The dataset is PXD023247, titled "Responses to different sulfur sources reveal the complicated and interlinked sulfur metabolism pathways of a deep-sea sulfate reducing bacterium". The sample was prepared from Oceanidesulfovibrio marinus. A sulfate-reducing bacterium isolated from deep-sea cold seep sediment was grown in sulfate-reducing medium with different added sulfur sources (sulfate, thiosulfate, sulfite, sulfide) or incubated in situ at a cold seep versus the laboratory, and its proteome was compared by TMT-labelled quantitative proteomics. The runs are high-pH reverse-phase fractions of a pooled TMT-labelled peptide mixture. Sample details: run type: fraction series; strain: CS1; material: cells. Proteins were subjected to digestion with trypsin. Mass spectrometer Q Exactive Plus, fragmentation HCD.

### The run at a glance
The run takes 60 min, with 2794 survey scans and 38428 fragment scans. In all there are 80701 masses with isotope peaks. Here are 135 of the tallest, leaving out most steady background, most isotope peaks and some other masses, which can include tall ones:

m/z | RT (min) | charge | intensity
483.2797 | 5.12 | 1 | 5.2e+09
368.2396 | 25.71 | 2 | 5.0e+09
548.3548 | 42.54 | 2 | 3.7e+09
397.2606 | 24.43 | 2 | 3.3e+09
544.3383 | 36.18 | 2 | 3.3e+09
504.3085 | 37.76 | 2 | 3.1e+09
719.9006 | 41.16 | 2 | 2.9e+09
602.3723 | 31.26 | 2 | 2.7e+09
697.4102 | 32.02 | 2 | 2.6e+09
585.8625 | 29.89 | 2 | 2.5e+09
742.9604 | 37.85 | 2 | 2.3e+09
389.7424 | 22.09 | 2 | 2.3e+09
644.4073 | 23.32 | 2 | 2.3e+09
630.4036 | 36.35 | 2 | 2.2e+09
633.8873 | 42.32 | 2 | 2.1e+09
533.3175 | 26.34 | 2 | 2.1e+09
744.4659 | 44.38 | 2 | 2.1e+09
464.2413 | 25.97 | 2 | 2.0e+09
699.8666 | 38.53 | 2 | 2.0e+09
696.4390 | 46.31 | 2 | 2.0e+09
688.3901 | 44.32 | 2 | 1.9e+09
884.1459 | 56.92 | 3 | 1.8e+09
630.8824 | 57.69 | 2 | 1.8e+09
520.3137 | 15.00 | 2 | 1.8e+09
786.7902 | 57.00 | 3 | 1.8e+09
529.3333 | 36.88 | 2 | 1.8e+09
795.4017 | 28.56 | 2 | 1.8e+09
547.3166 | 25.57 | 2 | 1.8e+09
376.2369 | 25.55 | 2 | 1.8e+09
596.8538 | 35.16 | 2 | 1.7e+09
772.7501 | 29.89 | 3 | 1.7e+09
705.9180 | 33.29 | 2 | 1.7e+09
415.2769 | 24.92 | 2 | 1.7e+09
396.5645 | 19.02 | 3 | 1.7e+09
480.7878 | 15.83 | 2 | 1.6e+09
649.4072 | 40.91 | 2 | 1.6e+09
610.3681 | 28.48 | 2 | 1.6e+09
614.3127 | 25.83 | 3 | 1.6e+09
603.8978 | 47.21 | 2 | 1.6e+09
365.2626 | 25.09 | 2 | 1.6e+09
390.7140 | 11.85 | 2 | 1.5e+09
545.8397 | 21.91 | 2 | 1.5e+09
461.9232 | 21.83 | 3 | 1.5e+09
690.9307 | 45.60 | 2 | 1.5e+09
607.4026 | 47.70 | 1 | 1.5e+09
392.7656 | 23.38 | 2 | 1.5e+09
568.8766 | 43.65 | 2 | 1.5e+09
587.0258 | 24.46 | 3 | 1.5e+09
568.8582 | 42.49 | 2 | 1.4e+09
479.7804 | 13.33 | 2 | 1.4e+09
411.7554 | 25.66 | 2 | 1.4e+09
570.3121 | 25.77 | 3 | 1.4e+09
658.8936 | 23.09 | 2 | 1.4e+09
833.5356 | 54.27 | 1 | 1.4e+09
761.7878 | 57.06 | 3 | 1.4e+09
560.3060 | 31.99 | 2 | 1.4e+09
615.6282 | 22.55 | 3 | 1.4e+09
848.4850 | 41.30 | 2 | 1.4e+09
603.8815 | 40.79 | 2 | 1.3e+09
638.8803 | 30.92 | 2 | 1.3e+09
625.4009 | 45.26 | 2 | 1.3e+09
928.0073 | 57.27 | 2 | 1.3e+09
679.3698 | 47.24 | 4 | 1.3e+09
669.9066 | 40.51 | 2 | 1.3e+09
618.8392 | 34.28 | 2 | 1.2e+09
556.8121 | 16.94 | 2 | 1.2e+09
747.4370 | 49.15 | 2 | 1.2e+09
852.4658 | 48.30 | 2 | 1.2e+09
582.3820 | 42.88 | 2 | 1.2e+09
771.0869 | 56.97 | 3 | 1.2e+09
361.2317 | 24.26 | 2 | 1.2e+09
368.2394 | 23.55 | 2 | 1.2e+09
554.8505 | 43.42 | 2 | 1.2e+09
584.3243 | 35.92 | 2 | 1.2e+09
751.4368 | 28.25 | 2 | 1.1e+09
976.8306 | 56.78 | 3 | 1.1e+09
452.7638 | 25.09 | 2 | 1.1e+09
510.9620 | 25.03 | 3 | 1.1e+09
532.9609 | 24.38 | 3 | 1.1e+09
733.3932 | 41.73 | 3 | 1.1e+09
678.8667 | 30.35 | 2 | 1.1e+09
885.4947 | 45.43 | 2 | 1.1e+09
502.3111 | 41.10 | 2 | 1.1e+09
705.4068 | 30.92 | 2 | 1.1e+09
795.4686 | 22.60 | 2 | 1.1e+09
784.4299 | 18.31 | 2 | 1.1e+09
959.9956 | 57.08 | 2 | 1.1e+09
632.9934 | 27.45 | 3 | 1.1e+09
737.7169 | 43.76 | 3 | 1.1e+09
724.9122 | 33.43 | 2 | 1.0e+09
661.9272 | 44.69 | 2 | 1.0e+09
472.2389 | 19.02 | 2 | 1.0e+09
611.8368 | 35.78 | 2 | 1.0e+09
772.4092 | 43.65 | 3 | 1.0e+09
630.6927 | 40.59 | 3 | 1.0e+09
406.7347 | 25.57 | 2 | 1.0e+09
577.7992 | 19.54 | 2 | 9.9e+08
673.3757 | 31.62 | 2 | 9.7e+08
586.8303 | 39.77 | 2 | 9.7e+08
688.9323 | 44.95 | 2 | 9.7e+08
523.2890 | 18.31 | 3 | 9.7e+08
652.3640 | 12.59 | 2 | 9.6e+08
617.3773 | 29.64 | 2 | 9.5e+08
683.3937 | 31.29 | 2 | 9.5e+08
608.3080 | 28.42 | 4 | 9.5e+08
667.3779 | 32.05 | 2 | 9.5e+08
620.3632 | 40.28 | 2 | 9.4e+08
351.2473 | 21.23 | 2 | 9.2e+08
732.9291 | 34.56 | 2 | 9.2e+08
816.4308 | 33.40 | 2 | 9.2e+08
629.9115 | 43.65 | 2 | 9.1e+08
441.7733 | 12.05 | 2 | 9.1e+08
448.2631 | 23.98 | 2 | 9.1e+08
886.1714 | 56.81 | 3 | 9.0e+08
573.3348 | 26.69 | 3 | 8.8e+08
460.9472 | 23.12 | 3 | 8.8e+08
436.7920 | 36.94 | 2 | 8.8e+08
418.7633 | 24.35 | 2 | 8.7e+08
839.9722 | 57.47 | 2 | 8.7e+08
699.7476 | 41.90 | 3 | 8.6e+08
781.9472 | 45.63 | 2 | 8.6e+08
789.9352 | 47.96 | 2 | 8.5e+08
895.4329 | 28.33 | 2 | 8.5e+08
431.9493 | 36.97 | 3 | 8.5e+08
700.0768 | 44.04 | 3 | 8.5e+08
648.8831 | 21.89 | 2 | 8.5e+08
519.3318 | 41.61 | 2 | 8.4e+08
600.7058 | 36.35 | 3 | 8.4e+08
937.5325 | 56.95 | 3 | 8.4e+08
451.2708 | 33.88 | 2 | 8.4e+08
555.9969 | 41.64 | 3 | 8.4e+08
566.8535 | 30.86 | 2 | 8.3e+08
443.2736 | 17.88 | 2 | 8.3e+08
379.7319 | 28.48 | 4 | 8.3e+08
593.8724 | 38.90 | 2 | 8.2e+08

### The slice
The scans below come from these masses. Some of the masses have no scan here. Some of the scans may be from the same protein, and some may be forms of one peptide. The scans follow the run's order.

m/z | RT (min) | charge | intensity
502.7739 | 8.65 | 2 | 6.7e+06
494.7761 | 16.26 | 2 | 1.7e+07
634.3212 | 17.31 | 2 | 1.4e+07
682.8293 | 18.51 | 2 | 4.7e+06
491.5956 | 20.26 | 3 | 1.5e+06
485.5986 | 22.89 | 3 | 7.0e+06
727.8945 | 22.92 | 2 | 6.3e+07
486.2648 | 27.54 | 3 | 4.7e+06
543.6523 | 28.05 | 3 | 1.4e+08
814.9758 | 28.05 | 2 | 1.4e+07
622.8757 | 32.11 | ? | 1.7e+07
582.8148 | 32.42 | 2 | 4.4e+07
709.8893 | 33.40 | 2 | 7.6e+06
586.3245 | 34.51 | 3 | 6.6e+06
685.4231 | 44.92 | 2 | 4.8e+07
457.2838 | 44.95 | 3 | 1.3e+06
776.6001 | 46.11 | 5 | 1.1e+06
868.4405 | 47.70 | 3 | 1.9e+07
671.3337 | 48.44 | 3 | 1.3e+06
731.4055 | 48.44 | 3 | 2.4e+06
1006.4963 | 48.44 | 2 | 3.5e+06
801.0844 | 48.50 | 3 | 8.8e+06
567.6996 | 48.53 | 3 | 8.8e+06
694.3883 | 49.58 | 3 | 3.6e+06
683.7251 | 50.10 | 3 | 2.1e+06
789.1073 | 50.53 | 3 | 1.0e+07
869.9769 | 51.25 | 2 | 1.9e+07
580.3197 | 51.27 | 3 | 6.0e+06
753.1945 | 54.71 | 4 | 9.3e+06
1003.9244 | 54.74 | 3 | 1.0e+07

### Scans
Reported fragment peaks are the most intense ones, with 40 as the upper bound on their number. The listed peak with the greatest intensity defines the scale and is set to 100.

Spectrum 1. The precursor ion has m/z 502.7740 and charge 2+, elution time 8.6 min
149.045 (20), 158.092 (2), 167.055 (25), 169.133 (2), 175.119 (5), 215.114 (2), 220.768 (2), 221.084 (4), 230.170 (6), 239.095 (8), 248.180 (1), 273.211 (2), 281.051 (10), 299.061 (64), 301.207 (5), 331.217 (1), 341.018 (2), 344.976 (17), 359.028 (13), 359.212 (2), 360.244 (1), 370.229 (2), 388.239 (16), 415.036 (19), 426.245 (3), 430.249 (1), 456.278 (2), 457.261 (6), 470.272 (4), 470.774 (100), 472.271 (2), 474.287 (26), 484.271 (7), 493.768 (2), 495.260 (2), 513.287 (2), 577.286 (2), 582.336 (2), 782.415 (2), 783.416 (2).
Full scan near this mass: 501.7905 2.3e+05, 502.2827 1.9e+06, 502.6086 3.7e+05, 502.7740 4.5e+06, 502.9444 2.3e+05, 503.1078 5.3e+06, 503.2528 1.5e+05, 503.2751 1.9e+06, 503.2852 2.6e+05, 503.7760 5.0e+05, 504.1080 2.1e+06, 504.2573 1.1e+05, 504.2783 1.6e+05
Fragment matches:
470.774 prec-CH4SO^2
230.170 intact tag
175.119 y1
513.287 b3-CH4SO
577.286 b3
359.212 b1
158.092 y1-NH3
215.114 y2-NH3
493.768 prec-H2O^2
582.336 y6-CH4SO
331.217 a1
430.249 b2
Peptide matches:
* (tmt)-EAM(ox)PVGR, very likely, 90%

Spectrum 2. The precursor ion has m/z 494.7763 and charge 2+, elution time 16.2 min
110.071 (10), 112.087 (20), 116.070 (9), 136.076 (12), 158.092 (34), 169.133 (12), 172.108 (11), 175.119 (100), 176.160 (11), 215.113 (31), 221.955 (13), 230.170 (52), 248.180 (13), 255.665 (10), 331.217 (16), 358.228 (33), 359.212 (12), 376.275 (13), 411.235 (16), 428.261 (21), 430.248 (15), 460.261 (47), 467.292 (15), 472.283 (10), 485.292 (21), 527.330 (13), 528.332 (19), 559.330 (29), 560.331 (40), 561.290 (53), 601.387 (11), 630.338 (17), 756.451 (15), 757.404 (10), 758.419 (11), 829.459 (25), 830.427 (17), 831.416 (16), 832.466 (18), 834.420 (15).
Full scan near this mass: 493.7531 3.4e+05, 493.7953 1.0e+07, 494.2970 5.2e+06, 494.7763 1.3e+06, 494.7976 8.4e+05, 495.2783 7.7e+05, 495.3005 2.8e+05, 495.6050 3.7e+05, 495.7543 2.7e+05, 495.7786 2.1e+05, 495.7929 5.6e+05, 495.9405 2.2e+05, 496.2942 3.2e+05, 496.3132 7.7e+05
Compared with scan 1, this peptide measures about 16.00 Da lighter. The peaks in common include scan 1's b1, b2 and y1. Shifted by that mass: that scan's b3 to 561.290.
Fragment matches:
175.119 y1
561.290 b3
230.170 intact tag
158.092 y1-NH3
215.113 y2-NH3
428.261 y4
112.087 immonium R-NH3
630.338 y6
411.235 y4-NH3
331.217 a1
430.248 b2
359.212 b1
757.404 b5
Peptide matches:
* (tmt)-EAMPVGR, near certain, 98%

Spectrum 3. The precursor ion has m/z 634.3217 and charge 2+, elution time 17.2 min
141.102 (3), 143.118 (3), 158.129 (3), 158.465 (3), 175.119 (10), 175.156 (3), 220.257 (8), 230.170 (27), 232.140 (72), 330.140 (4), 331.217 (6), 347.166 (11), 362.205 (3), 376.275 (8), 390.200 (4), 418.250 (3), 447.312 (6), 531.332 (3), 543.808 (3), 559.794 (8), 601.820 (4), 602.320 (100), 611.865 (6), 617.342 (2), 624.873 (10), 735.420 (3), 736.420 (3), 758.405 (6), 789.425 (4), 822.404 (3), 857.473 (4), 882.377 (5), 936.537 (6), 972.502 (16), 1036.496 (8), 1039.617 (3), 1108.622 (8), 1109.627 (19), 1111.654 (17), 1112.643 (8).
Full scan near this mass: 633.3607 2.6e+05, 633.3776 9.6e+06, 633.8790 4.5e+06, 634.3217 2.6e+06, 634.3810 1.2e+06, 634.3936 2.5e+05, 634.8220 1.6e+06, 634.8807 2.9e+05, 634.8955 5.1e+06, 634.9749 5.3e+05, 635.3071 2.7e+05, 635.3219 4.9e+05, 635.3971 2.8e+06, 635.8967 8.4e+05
Fragment matches:
602.320 prec-CH4SO^2
232.140 y2
230.170 intact tag
972.502 b7-CH4SO
347.166 y3
175.119 y1
1036.496 b7
758.405 b5-CH4SO
857.473 b6-CH4SO
390.200 b1
330.140 y3-NH3
822.404 b5
362.205 a1
Peptide matches:
* (tmt)-C(cam)M(ox)TIAVN(deam)GR, near certain, 99%

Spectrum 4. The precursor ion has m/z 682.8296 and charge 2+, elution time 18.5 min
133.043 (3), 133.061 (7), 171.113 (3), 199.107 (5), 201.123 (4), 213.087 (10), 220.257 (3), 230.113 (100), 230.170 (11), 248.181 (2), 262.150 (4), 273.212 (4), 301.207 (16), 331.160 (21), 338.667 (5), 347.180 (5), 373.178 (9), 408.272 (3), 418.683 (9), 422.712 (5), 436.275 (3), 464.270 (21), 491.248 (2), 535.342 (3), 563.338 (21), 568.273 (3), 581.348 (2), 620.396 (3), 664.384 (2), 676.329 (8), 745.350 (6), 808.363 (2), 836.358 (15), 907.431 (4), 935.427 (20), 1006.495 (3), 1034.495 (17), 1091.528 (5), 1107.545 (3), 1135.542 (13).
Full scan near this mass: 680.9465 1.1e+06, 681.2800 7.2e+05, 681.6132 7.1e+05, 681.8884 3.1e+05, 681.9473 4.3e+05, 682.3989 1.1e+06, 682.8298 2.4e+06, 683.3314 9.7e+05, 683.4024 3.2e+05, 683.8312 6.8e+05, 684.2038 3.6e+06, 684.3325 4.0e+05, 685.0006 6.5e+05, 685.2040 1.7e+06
Fragment matches:
230.113 y2
331.160 y3
935.427 b6
1034.495 b7
836.358 b5
1135.542 b8
230.170 intact tag
213.087 y2-NH3
676.329 b4
133.061 y1
199.107 int. TP
907.431 a6
201.123 int. VT
133.043 immonium C(cam)
171.113 int. TP-CO
1107.545 a8
1006.495 a7
491.248 b2
808.363 a5
Peptide matches:
* (tmt)-TC(cam)GQC(cam)VVTPN, near certain, 99%

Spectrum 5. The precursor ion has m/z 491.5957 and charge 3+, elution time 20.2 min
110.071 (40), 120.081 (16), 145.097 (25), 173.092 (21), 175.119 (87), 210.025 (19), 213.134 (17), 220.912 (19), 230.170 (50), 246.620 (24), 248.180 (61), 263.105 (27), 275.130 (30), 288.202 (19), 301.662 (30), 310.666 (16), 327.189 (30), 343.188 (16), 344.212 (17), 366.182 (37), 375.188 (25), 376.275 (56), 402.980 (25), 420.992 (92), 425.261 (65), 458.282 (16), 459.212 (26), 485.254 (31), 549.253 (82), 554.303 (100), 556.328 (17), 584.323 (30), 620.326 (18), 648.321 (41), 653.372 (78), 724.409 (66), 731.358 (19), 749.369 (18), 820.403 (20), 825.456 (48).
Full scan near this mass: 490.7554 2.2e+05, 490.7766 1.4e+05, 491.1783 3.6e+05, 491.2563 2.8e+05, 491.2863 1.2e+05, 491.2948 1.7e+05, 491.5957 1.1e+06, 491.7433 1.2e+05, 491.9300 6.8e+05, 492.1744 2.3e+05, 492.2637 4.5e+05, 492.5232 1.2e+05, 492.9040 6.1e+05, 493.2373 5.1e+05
Fragment matches:
554.303 y4
175.119 y1
549.253 b3
653.372 y5
724.409 y6
425.261 y3
230.170 intact tag
825.456 y7
648.321 b4
110.071 immonium H
485.254 b3-CH4SO
584.323 b4-CH4SO
327.189 y5^2
145.097 int. TA-CO
173.092 int. TA
820.403 b6
731.358 b5-H2O
288.202 y2
620.326 a4
749.369 b5
213.134 y3^2
Peptide matches:
* (tmt)-M(ox)DGVTAVEHIR, near certain, 99%

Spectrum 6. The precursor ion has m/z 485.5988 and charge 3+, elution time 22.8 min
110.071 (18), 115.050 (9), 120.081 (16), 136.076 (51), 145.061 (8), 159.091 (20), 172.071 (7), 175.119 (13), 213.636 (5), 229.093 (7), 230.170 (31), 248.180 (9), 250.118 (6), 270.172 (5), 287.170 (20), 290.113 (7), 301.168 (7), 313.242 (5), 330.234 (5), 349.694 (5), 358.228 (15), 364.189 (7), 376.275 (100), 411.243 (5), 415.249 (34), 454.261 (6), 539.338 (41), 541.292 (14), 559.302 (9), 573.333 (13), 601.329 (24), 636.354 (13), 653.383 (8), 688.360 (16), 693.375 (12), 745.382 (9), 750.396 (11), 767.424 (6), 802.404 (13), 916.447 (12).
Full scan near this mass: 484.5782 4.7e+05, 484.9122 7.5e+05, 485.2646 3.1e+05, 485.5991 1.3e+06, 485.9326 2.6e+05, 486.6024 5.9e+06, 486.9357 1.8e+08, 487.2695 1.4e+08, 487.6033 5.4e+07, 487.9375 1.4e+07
Fragment matches:
376.275 y1
136.076 immonium Y
539.338 y2
415.249 b2
230.170 intact tag
601.329 b3
159.091 immonium W
688.360 b4
358.228 b1
573.333 a3
802.404 b6
636.354 y3-NH3
693.375 y4-NH3
916.447 b7
750.396 y5-NH3
115.050 int. GG
745.382 b5
653.383 y3
145.061 int. SG
172.071 int. GN
229.093 int. GGN
767.424 y5
270.172 y2^2
330.234 a1
Peptide matches:
* (tmt)-QGWSGGNYK(tmt), near certain, 99%

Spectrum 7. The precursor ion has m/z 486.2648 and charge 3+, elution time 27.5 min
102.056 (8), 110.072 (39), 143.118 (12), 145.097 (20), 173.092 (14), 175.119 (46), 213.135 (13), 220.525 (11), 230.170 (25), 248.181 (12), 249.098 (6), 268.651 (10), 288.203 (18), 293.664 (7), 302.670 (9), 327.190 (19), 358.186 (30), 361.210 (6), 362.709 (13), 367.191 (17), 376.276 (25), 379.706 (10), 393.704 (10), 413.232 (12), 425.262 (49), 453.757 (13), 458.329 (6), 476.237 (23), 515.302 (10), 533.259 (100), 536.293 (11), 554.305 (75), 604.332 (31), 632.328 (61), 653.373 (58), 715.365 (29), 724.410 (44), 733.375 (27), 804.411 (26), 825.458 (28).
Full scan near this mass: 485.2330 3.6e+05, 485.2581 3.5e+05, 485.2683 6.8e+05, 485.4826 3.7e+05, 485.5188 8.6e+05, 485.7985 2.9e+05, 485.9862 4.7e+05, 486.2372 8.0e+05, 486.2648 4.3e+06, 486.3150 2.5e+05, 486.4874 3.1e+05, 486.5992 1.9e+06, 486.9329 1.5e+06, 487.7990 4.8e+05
Relative to scan 5, this peptide measures about 15.99 Da lighter. The peaks in common include that scan's y2, y3, y3^2, y4, y5, y5^2, y6 and y7. Moved by the same mass: that scan's b3 to 533.259, b4 to 632.328, b5 to 733.375, b6 to 804.411.
Fragment matches:
533.259 b3
554.305 y4
632.328 b4
653.373 y5
425.262 y3
175.119 y1
724.410 y6
110.072 immonium H
604.332 a4
715.365 b5-H2O
825.458 y7
733.375 b5
804.411 b6
230.170 intact tag
476.237 b2
145.097 int. TA-CO
327.190 y5^2
288.203 y2
173.092 int. TA
453.757 y8-H2O^2
213.135 y3^2
362.709 y6^2
413.232 y7^2
536.293 y4-H2O
268.651 y4-H2O^2
102.056 immonium E
361.210 b1
Peptide matches:
* (tmt)-MDGVTAVEHIR, near certain, 99%

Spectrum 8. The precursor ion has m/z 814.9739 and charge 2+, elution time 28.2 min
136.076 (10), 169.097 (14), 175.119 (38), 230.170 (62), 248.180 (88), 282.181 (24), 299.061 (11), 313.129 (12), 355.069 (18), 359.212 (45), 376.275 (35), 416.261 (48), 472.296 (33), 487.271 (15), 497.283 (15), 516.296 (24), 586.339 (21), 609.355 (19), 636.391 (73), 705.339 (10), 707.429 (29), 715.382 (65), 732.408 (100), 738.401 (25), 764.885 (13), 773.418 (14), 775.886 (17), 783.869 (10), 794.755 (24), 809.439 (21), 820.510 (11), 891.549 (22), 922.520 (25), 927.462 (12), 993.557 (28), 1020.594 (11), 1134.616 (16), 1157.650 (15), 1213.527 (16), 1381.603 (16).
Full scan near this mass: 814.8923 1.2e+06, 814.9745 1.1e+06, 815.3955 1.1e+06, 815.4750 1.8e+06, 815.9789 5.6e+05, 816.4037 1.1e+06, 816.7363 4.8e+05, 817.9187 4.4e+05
Fragment matches:
636.391 y3
230.170 intact tag
359.212 b1
376.275 y1
472.296 b2
707.429 y4
993.557 b7
922.520 b6
738.401 b4
282.181 int. LAP
891.549 y6
809.439 b5
609.355 b3
1157.650 y8
497.283 b7^2
1020.594 y7
820.510 y5
136.076 immonium Y
Peptide matches:
* (tmt)-EIHEALAPYK(tmt), near certain, 99%

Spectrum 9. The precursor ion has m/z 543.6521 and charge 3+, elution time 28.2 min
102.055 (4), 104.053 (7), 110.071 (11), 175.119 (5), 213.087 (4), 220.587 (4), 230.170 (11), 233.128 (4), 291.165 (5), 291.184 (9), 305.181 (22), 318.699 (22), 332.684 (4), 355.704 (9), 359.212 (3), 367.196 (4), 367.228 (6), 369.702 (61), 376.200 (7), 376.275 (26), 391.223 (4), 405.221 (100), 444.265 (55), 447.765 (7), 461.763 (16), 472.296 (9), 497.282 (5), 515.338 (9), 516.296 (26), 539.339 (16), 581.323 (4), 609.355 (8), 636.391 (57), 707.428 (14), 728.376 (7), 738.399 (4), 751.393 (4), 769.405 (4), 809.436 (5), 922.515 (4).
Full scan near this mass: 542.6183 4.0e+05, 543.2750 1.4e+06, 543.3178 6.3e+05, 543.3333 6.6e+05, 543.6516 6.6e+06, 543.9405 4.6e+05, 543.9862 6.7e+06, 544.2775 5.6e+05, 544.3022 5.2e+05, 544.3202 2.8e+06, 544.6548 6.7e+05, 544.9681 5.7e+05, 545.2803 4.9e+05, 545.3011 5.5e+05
The same neutral mass as scan 8, at another charge and at about the same time. The peaks in common include that scan's b3, b4, b5, b6, b7^2, y1, y3 and y4.
Fragment matches:
405.221 b5^2
369.702 b4^2
636.391 y3
376.275 y1
305.181 b3^2
318.699 y3^2
461.763 b6^2
539.339 y2
707.428 y4
230.170 intact tag
110.071 immonium H
472.296 b2
609.355 b3
809.436 b5
497.282 b7^2
922.515 b6
738.399 b4
102.055 immonium E
359.212 b1
Peptide matches:
* (tmt)-EIHEALAPYK(tmt), near certain, 99%

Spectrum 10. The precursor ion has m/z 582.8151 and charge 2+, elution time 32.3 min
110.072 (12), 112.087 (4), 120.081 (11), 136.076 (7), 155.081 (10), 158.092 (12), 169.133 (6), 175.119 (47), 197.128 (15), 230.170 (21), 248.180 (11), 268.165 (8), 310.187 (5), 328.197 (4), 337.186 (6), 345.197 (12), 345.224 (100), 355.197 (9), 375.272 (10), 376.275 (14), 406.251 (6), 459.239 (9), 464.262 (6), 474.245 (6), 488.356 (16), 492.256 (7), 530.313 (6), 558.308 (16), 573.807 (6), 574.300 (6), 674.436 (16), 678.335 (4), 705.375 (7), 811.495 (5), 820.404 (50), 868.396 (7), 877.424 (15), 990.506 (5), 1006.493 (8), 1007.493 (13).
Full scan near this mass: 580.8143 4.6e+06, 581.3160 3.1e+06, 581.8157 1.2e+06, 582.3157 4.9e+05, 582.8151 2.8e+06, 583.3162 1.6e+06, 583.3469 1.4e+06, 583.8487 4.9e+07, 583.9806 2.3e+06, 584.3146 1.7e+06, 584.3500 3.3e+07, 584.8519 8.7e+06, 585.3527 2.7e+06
Fragment matches:
345.224 y3
820.404 b5
175.119 y1
230.170 intact tag
558.308 b3
877.424 b6
158.092 y1-NH3
345.197 b1
120.081 immonium F
459.239 b2
705.375 b4
574.300 prec-NH3^2
573.807 prec-H2O^2
530.313 a3
990.506 b7
112.087 immonium R-NH3
328.197 y3-NH3
Peptide matches:
* (tmt)-DNVFDGLR, near certain, 99%

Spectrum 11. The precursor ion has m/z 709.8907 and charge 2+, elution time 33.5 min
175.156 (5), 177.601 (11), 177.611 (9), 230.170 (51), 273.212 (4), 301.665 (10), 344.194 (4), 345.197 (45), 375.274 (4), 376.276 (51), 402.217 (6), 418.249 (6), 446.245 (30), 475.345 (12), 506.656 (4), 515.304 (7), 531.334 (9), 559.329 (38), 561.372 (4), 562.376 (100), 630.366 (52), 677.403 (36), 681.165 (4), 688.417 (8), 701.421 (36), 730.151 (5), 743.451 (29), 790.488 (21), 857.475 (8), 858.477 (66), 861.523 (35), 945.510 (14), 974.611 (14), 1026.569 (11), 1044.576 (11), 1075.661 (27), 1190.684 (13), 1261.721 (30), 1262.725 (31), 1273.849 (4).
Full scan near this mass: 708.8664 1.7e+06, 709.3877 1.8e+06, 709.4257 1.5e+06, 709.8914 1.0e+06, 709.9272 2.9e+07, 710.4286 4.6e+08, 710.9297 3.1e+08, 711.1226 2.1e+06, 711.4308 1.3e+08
Fragment matches: no assignments
Peptide matches: unknown
Seems to contain ions of: (tmt)-DTIAIDSVK(tmt), 2+, precursor 710.43. Ions: y1 376.276, b2 446.245, y2 475.345, b3 559.329, y3 562.376, b4 630.366, y4 677.403, b5 743.451, y5 790.488, b6 858.477, y6 861.523, b7 945.510, y7 974.611, b8 1044.576, y8 1075.661

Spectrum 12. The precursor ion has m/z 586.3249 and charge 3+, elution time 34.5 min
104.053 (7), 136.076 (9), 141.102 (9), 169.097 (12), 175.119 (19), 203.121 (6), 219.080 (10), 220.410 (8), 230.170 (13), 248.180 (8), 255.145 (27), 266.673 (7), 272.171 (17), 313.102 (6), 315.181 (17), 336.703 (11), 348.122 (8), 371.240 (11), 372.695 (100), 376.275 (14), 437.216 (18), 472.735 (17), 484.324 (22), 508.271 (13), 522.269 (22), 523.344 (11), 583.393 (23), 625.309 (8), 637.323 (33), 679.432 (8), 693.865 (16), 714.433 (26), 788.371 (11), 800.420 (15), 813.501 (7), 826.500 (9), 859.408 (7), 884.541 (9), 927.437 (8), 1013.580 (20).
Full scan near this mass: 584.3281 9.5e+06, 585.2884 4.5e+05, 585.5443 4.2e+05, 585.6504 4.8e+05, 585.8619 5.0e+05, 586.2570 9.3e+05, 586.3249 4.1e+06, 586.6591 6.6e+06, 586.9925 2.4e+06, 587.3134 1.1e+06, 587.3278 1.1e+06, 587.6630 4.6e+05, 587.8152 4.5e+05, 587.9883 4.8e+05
Fragment matches:
372.695 b4^2
637.323 b9^2
255.145 y2-NH3
714.433 y6
583.393 y5
484.324 y4
522.269 b7^2
1013.580 y9
175.119 y1
437.216 b5^2
272.171 y2
315.181 b3^2
472.735 b6^2
693.865 b10^2
230.170 intact tag
371.240 y3
884.541 y8
927.437 b6-NH3
813.501 y7
104.053 immonium M
Peptide matches:
* (tmt)-QRDDEAVMVLVPR, near certain, 99%

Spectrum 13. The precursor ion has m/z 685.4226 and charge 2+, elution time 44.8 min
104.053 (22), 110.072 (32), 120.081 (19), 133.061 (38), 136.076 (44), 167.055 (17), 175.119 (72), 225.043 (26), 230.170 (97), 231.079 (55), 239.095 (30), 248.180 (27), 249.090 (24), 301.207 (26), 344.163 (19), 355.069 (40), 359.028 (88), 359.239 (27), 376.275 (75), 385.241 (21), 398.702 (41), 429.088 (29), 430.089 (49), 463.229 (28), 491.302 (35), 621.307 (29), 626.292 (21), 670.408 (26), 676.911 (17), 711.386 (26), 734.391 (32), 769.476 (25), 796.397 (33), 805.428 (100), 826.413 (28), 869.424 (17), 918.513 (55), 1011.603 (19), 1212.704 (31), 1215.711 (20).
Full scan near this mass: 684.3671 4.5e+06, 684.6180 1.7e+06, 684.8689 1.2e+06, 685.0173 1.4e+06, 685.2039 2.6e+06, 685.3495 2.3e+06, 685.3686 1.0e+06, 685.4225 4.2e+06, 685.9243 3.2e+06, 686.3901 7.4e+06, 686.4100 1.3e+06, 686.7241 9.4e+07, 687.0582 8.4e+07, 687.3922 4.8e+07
Fragment matches:
230.170 intact tag
175.119 y1
359.239 y3
301.207 b1
670.408 b5
769.476 b6
1011.603 b8
676.911 prec-NH3^2
Peptide matches:
* (tmt)-ANAAIVLEIAR, very likely, 90%

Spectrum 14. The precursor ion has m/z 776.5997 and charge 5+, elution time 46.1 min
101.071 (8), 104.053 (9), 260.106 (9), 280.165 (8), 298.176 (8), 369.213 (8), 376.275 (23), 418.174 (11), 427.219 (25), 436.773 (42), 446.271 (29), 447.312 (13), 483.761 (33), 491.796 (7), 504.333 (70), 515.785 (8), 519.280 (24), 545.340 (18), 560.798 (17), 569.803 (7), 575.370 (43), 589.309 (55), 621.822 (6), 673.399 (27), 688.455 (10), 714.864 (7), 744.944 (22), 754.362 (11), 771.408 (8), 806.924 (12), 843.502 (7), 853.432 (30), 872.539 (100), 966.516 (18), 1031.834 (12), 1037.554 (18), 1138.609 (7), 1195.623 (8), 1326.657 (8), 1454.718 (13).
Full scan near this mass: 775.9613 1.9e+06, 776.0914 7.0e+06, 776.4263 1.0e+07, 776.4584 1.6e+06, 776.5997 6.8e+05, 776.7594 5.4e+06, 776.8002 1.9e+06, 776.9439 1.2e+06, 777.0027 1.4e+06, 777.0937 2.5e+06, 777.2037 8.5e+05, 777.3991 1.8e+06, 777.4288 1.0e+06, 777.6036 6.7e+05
Fragment matches:
446.271 y4
673.399 y6
545.340 y5
806.924 b13^2
515.785 b8^2
101.071 immonium Q
771.408 b12^2
714.864 b11^2
843.502 y8
621.822 b10^2
Peptide matches:
* (tmt)-GLN(deam)AHGIHPDWIALNNGTTHGLEAEGEGIQVGLTR as its M+1 isotope, likely, 80%

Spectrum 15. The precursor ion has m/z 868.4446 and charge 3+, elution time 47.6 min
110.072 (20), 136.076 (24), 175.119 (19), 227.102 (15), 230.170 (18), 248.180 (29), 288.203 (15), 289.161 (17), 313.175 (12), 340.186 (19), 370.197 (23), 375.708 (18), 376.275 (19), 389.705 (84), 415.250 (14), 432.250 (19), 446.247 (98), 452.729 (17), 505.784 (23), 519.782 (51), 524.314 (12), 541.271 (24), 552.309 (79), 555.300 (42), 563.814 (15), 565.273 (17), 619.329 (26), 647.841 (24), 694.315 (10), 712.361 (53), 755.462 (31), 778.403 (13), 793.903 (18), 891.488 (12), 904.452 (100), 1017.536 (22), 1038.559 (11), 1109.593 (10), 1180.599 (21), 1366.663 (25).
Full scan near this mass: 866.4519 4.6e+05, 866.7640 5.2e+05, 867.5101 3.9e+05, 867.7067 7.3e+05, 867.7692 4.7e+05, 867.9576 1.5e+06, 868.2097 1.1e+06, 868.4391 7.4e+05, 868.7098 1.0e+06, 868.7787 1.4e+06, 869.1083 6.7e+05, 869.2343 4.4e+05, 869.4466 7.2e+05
Fragment matches:
904.452 y8
446.247 b6^2
389.705 b5^2
552.309 b3
712.361 b11^2
519.782 b7^2
555.300 b8^2
619.329 b9^2
1366.663 y12
647.841 b10^2
136.076 immonium Y
1017.536 y9
1180.599 y10
110.072 immonium H
340.186 int. PEL
175.119 y1
230.170 intact tag
452.729 y8^2
289.161 y3
565.273 y5
227.102 int. PE
415.250 b2
778.403 b5
891.488 b6
524.314 a3
1038.559 b7
694.315 y6
1109.593 b8
Peptide matches:
* (tmt)-NAHPELFAQGEYLPLEFEGGR, near certain, 99%

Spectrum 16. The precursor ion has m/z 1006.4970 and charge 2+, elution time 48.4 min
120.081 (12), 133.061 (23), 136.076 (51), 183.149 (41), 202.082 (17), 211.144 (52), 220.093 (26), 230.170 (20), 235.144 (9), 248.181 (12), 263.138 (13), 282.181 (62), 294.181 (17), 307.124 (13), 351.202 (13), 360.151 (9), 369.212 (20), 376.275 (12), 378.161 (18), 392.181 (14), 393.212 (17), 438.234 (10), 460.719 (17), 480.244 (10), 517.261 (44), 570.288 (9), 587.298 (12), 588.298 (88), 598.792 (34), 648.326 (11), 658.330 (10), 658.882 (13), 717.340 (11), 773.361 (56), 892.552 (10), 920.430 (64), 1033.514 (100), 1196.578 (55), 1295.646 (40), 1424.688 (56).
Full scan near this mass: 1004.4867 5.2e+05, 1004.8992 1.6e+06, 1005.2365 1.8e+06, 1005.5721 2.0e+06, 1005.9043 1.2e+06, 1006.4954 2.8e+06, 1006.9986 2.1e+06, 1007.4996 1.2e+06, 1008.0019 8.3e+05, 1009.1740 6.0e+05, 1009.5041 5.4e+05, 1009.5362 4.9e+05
Fragment matches:
1033.514 b7
588.298 y6
920.430 b6
282.181 int. PLA
1424.688 b10
773.361 b5
1196.578 b8
211.144 int. PL
136.076 immonium Y
183.149 int. PL-CO
1295.646 b9
220.093 y2
133.061 y1
369.212 int. PLAS
230.170 intact tag
378.161 y4
202.082 y2-H2O
392.181 int. YVE
263.138 int. YV
307.124 y3
120.081 immonium F
587.298 b3
717.340 y7
658.330 b4
235.144 int. YV-CO
570.288 y6-H2O
360.151 y4-H2O
Peptide matches:
* (tmt)-NNEADFIYVEPLASSN, near certain, 99%

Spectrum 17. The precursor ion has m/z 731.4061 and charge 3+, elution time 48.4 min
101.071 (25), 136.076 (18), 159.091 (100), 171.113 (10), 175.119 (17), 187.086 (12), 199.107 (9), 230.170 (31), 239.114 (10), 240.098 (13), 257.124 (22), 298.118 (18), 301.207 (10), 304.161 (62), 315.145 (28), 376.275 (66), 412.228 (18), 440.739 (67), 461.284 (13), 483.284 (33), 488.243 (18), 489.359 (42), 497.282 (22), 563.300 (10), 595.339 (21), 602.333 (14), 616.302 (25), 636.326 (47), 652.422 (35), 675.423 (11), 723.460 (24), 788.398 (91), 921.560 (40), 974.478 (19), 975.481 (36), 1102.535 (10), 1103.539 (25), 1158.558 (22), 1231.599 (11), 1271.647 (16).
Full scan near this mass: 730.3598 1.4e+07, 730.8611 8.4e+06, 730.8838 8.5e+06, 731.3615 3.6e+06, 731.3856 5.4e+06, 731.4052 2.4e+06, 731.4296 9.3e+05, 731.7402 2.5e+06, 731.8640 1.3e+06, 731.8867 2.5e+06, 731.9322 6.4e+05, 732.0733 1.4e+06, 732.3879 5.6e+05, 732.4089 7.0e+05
Fragment matches:
440.739 b6^2
376.275 y1
636.326 b9^2
489.359 y2
921.560 y6
652.422 y3
230.170 intact tag
723.460 y4
497.282 b7^2
595.339 b3
412.228 b5^2
136.076 immonium Y
1271.647 b9
461.284 y6^2
Peptide matches:
* (tmt)-IDHIDGLYDPTAYLK(tmt), near certain, 99%

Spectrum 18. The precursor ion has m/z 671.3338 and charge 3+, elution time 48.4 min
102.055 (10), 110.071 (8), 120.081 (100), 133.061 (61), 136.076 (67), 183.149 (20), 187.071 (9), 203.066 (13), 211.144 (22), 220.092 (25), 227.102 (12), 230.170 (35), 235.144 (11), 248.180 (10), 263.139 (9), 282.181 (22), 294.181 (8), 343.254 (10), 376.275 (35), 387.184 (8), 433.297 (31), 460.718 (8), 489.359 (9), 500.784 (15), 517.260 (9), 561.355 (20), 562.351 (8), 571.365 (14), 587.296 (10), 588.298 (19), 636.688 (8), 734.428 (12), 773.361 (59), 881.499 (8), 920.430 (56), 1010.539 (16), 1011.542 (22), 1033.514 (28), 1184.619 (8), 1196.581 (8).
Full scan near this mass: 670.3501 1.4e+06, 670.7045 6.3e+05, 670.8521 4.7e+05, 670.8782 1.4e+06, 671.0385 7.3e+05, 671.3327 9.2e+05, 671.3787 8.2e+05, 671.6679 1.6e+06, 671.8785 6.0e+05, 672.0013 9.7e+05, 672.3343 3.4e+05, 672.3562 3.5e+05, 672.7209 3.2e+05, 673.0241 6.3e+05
The same neutral mass as scan 16, in a different charge state and at about the same time. Shared peaks include that scan's b3, b5, b6, b7, b8, y1, y2 and y6.
Fragment matches:
120.081 immonium F
136.076 immonium Y
133.061 y1
773.361 b5
920.430 b6
230.170 intact tag
1033.514 b7
220.092 y2
282.181 int. PLA
211.144 int. PL
183.149 int. PL-CO
588.298 y6
203.066 y2-NH3
227.102 int. EP
235.144 int. YV-CO
102.055 immonium E
587.296 b3
263.139 int. YV
187.071 int. AD
1196.581 b8
Peptide matches:
* (tmt)-NNEADFIYVEPLASSN, near certain, 99%

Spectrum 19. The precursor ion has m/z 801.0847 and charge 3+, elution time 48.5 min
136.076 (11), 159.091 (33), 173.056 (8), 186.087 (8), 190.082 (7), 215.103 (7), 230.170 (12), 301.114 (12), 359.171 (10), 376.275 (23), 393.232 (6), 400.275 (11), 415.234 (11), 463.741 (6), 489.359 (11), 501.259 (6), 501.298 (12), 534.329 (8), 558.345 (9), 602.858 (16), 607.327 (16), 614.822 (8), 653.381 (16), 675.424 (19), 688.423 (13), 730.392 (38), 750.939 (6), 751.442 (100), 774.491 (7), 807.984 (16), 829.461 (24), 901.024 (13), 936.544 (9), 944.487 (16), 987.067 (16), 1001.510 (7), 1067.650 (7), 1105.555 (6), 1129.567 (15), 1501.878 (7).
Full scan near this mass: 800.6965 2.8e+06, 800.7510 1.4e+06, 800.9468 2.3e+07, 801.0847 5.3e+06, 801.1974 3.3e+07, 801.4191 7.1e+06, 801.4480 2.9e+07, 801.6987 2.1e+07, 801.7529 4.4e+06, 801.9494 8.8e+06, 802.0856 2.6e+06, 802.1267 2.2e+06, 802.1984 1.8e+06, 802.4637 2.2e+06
Fragment matches:
159.091 immonium W
376.275 y1
675.424 y4
607.327 b3
230.170 intact tag
489.359 y2
136.076 immonium Y
774.491 y5
1105.555 b8
Peptide matches:
* (tmt)-DYVPSWAGYETEVGEIK(tmt), very likely, 90%

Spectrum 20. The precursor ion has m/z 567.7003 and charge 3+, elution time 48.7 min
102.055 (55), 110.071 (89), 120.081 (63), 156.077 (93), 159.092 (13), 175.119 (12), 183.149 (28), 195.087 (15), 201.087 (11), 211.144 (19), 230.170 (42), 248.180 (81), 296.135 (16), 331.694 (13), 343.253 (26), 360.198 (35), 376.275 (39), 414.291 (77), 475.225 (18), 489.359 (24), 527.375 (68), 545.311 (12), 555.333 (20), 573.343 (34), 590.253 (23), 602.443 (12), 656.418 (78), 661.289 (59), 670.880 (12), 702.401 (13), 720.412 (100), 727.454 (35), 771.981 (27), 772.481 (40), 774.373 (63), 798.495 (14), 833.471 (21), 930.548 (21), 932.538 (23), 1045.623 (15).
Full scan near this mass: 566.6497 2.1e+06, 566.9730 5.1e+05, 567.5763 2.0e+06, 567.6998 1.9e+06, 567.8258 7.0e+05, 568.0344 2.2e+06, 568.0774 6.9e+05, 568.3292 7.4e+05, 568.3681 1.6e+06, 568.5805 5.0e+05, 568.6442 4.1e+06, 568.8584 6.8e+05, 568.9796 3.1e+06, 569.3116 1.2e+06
Fragment matches:
120.081 immonium F
102.055 immonium E
230.170 intact tag
376.275 y1
489.359 y2
331.694 b3^2
602.443 y3
Peptide matches:
* (tmt)-EFRPGLGLLLK(tmt), toss-up, 55%
Likely interfering peptide: (tmt)-EITFPIIADDQGR, 3+, precursor 568.64. Ions: y1 175.119, y3 360.198, y4 475.225, b3 573.343, y5 590.253, y6 661.289, b4 720.412, y7 774.373, b6 930.548

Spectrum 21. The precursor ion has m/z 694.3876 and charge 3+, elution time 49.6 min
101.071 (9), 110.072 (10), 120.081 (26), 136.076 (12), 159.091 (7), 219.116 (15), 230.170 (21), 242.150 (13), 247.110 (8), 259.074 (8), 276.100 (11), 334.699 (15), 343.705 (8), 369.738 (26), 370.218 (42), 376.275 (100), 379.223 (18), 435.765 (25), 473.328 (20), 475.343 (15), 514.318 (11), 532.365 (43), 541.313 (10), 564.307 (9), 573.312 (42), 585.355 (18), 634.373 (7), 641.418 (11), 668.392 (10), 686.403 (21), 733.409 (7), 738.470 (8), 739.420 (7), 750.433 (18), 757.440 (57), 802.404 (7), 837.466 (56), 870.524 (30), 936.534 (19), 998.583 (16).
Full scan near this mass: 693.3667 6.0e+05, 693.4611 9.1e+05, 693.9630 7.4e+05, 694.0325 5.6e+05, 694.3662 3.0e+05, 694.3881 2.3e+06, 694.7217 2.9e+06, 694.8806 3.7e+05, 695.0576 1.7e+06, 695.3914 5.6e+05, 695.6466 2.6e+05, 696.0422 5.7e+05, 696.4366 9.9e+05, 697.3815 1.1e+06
Fragment matches:
376.275 y1
757.440 b6
837.466 y5
532.365 y3
870.524 b7
230.170 intact tag
686.403 b5
936.534 y6
585.355 b4
750.433 y4
998.583 b8
219.116 int. M(ox)V-CO
475.343 y2
242.150 int. LQ
276.100 int. QM(ox)
514.318 b3
668.392 b5-H2O
101.071 immonium Q
247.110 int. M(ox)V
733.409 y4-NH3
159.091 immonium W
Peptide matches:
* (tmt)-ANVATALQM(ox)VSW(diox)GVK(tmt), very likely, 90%

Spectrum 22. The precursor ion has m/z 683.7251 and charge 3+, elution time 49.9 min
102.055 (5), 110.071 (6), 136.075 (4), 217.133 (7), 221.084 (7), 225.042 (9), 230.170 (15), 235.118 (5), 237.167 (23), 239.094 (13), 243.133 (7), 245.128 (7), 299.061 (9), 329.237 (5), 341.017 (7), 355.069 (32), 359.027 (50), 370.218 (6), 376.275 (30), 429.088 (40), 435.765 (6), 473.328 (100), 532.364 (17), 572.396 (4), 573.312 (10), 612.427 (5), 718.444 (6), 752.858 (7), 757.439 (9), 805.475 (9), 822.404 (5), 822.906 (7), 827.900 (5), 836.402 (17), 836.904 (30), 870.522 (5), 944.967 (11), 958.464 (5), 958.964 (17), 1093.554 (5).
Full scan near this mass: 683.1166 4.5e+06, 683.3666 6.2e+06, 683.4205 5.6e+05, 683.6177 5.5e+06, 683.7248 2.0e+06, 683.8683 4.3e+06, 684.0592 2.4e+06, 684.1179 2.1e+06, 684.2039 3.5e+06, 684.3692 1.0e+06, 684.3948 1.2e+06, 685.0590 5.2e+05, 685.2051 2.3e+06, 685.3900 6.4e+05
Compared with scan 21, this peptide measures about 31.99 Da lighter. The peaks in common include scan 21's b6, b7, y1 and y3. Moved by the same mass: scan 21's y4 to 718.444, y5 to 805.475.
Fragment matches:
376.275 y1
532.364 y3
230.170 intact tag
757.439 b6
805.475 y5
718.444 y4
870.522 b7
Peptide matches:
* (tmt)-ANVATALQM(ox)VSWGVK(tmt), very likely, 90%

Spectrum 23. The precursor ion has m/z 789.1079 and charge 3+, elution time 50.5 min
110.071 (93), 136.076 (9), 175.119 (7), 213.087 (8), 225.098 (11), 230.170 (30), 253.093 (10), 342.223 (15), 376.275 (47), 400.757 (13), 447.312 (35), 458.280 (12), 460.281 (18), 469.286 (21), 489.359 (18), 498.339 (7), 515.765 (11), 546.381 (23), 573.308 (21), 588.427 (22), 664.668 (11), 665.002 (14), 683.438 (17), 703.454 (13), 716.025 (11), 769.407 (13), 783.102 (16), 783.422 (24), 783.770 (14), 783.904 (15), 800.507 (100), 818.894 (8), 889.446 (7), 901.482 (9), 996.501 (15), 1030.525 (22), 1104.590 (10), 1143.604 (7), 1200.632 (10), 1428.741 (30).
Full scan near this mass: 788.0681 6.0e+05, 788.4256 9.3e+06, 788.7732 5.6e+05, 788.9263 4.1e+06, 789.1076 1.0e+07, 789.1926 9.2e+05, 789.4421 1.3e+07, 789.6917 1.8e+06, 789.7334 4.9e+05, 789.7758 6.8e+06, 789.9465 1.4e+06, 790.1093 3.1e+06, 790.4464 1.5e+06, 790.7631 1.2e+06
Fragment matches:
800.507 y5
110.071 immonium H
376.275 y1
1428.741 b11
230.170 intact tag
783.422 prec-NH3^3
1030.525 b7
588.427 y3
469.286 y6^2
573.308 b3
489.359 y2
460.281 y6-H2O^2
783.102 prec-H2O^3
400.757 y5^2
703.454 y4
458.280 b2
225.098 int. DH-CO
1200.632 b9
253.093 int. DH
901.482 b6
213.087 int. PD
1143.604 b8
889.446 b14^2
Peptide matches:
* (tmt)-LDDLTNELGLDHPDVIK(tmt), near certain, 99%

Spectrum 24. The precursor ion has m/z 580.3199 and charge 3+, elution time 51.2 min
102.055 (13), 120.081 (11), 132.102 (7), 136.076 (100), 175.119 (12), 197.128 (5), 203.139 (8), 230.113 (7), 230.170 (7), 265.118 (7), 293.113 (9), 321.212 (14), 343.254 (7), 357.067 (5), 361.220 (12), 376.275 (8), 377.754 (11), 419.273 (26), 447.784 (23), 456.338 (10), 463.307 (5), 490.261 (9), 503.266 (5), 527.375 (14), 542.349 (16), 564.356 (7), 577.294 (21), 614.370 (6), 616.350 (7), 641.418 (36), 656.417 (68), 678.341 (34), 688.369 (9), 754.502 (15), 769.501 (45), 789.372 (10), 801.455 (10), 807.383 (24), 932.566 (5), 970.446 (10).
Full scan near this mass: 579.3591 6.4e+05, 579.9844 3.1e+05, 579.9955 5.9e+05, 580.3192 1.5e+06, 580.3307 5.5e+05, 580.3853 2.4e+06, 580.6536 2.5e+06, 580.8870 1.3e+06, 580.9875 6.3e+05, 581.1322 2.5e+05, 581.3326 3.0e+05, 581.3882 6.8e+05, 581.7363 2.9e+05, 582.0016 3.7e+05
Fragment matches:
136.076 immonium Y
656.417 b4
769.501 b5
678.341 y6
807.383 y7
577.294 y5
527.375 b3
102.055 immonium E
175.119 y1
361.220 y3
789.372 y7-H2O
970.446 y8
456.338 b2
293.113 int. YE
490.261 y4
343.254 b1
230.170 intact tag
265.118 int. YE-CO
932.566 b6
Peptide matches:
* (tmt)-ILAELYETSESVR, near certain, 99%

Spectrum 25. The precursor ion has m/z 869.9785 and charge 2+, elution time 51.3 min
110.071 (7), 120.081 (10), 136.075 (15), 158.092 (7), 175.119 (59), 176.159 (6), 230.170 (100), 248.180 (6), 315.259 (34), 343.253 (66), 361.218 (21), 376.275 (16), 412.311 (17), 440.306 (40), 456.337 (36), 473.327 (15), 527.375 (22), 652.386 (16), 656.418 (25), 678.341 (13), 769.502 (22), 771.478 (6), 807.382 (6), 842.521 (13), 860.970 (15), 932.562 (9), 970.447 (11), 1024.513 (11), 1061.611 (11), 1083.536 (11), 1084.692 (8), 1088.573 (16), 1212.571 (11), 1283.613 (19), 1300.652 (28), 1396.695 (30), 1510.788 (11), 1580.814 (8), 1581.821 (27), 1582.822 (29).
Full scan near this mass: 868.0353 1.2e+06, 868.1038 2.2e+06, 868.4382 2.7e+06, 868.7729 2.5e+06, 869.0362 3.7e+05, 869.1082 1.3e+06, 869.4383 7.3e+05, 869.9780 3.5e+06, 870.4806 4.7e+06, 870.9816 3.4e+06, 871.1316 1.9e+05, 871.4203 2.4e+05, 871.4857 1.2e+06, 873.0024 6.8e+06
Same neutral mass as scan 24, in a different charge state and at about the same time. Shared peaks include scan 24's b4, b5, b6, y1, y3, y6, y7 and y8.
Fragment matches:
230.170 intact tag
343.253 b1
175.119 y1
456.337 b2
315.259 a1
1396.695 y12
656.418 b4
527.375 b3
769.502 b5
361.218 y3
1283.613 y11
136.075 immonium Y
860.970 prec-H2O^2
678.341 y6
970.447 y8
1083.536 y9
1061.611 b7
1212.571 y10
932.562 b6
158.092 y1-NH3
807.382 y7
Peptide matches:
* (tmt)-ILAELYETSESVR, near certain, 99%

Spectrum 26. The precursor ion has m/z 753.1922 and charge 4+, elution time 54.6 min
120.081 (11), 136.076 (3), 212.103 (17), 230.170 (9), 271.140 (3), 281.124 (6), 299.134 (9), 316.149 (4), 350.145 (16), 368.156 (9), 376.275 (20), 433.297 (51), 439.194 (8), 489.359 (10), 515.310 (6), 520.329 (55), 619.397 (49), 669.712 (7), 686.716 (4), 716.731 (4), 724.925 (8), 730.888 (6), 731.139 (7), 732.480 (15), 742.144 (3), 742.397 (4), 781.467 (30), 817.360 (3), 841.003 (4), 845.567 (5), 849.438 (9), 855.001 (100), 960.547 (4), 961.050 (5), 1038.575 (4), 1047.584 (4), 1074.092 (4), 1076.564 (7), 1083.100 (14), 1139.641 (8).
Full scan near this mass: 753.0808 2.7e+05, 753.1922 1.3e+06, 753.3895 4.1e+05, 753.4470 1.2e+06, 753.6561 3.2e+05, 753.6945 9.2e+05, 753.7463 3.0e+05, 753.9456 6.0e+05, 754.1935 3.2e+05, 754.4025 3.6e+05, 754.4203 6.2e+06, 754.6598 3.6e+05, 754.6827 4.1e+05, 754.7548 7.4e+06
Fragment matches:
855.001 b14^2
520.329 y3
433.297 y2
619.397 y4
781.467 b13^2
376.275 y1
212.103 int. PN
732.480 y5
1083.100 b19^2
120.081 immonium F
299.134 int. PNS
230.170 intact tag
724.925 b12^2
1139.641 b20^2
281.124 int. PNS-H2O
961.050 b16^2 M+1
845.567 y6
1038.575 b18-H2O^2
1047.584 b18^2
1074.092 b19-H2O^2
960.547 b16^2
Peptide matches:
* (tmt)-ALEIGRPPNVATLFPNSSALIVSGK(tmt), very likely, 90%

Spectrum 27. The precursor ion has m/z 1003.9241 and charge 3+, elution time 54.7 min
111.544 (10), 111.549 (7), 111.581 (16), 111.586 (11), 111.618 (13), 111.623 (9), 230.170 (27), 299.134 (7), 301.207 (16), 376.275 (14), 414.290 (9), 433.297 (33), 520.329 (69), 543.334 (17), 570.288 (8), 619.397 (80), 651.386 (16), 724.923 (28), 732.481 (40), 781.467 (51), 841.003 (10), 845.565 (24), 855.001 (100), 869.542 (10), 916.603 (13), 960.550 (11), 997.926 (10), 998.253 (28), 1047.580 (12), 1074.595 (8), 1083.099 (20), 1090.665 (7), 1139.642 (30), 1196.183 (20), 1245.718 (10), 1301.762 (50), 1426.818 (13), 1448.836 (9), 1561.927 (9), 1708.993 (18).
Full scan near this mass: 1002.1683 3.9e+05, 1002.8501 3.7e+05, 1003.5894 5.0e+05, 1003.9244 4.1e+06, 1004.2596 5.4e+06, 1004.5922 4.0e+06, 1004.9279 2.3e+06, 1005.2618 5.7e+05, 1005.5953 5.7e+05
The same neutral mass as scan 26, in a different charge state and at about the same time. Shared peaks include that scan's b19^2, b20^2, y1, y2, y3, y4, y5 and y6.
Fragment matches:
855.001 b14^2
619.397 y4
520.329 y3
781.467 b13^2
1301.762 y11
732.481 y5
433.297 y2
1139.642 b20^2
998.253 prec-NH3^3
724.923 b12^2
230.170 intact tag
845.565 y6
1083.099 b19^2
1196.183 b21^2
1708.993 b14
543.334 b3
301.207 b1
651.386 y11^2
376.275 y1
916.603 y7
1047.580 b18^2
960.550 b16^2
1245.718 b22^2
869.542 b6
997.926 prec-H2O^3
1561.927 b13
414.290 b2
1448.836 b12
1074.595 b19-NH3^2
570.288 int. PNSSAL
299.134 int. PNS
1090.665 y9
Peptide matches:
* (tmt)-ALEIGRPPNVATLFPNSSALIVSGK(tmt), near certain, 99%

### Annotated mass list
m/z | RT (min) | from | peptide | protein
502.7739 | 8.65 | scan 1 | (tmt)-EAM(ox)PVGR | Carrier domain-containing protein (A0ABX6NFG6)
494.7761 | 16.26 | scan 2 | (tmt)-EAMPVGR | Carrier domain-containing protein (A0ABX6NFG6)
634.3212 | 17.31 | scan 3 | (tmt)-C(cam)M(ox)TIAVN(deam)GR | Class II fructose-bisphosphate aldolase (A0ABX6NJV8)
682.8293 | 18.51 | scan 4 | (tmt)-TC(cam)GQC(cam)VVTPN | Carrier domain-containing protein (A0ABX6NFG6)
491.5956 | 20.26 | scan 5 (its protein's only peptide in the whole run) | (tmt)-M(ox)DGVTAVEHIR | histidine kinase (A0A6P1ZHZ0) (rests on one peptide)
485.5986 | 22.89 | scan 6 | (tmt)-QGWSGGNYK(tmt) | Class II fructose-bisphosphate aldolase (A0ABX6NJV8)
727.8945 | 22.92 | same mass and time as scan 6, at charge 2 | (tmt)-QGWSGGNYK(tmt) | Class II fructose-bisphosphate aldolase (A0ABX6NJV8)
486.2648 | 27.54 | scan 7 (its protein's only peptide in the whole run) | (tmt)-MDGVTAVEHIR | histidine kinase (A0A6P1ZHZ0) (rests on one peptide)
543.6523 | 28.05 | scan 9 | (tmt)-EIHEALAPYK(tmt) | Class II fructose-bisphosphate aldolase (A0ABX6NJV8)
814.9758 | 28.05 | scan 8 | (tmt)-EIHEALAPYK(tmt) | Class II fructose-bisphosphate aldolase (A0ABX6NJV8)
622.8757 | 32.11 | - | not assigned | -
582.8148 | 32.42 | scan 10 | (tmt)-DNVFDGLR | treY
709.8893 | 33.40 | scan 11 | not assigned | -
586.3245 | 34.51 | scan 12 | (tmt)-QRDDEAVMVLVPR | treY
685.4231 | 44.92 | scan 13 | (tmt)-ANAAIVLEIAR | Class II fructose-bisphosphate aldolase (A0ABX6NJV8)
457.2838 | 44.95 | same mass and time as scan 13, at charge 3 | (tmt)-ANAAIVLEIAR | Class II fructose-bisphosphate aldolase (A0ABX6NJV8)
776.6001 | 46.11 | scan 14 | (tmt)-GLN(deam)AHGIHPDWIALNNGTTHGLEAEGEGIQVGLTR as its M+1 isotope (uncertain) | Class II fructose-bisphosphate aldolase (A0ABX6NJV8), if the peptide is right
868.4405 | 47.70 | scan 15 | (tmt)-NAHPELFAQGEYLPLEFEGGR | treY
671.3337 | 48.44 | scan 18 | (tmt)-NNEADFIYVEPLASSN | Ferrous iron transport protein A (A0A6P1ZES1)
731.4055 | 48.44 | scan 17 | (tmt)-IDHIDGLYDPTAYLK(tmt) | treY
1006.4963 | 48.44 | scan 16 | (tmt)-NNEADFIYVEPLASSN | Ferrous iron transport protein A (A0A6P1ZES1)
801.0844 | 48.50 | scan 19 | (tmt)-DYVPSWAGYETEVGEIK(tmt) | Class II fructose-bisphosphate aldolase (A0ABX6NJV8)
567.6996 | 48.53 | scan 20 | (tmt)-EFRPGLGLLLK(tmt) (uncertain) | Carrier domain-containing protein (A0ABX6NFG6), if the peptide is right
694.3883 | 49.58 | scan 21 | (tmt)-ANVATALQM(ox)VSW(diox)GVK(tmt) | Class II fructose-bisphosphate aldolase (A0ABX6NJV8)
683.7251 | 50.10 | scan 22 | (tmt)-ANVATALQM(ox)VSWGVK(tmt) | Class II fructose-bisphosphate aldolase (A0ABX6NJV8)
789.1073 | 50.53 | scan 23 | (tmt)-LDDLTNELGLDHPDVIK(tmt) | treY
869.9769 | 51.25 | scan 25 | (tmt)-ILAELYETSESVR | treY
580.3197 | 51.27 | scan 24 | (tmt)-ILAELYETSESVR | treY
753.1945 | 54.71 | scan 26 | (tmt)-ALEIGRPPNVATLFPNSSALIVSGK(tmt) | Class II fructose-bisphosphate aldolase (A0ABX6NJV8)
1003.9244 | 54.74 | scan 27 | (tmt)-ALEIGRPPNVATLFPNSSALIVSGK(tmt) | Class II fructose-bisphosphate aldolase (A0ABX6NJV8)

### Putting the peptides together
- Scans 1, 2 and 4: 2 peptides of Carrier domain-containing protein (E8L03_10420, A0ABX6NFG6). These scans cover residues 736-745 and 859-865 of its 924 residues. Scan 20 may belong here too.
- Scans 3, 6, 8, 9, 13, 19, 21, 22, 26 and 27: 7 peptides of Class II fructose-bisphosphate aldolase (E8L03_19360, A0ABX6NJV8). These scans cover residues 15-39, 51-59, 74-84, 171-187, 239-248, 276-290 and 328-336 of its 431 residues. Scan 14 may belong here too.
- Scans 10, 12, 15, 17, 23, 24 and 25: 6 peptides of Malto-oligosyltrehalose synthase (treY, A0ABX6NFD4). These scans cover residues 185-201, 232-244, 325-347, 828-848 and 858-870 of its 934 residues.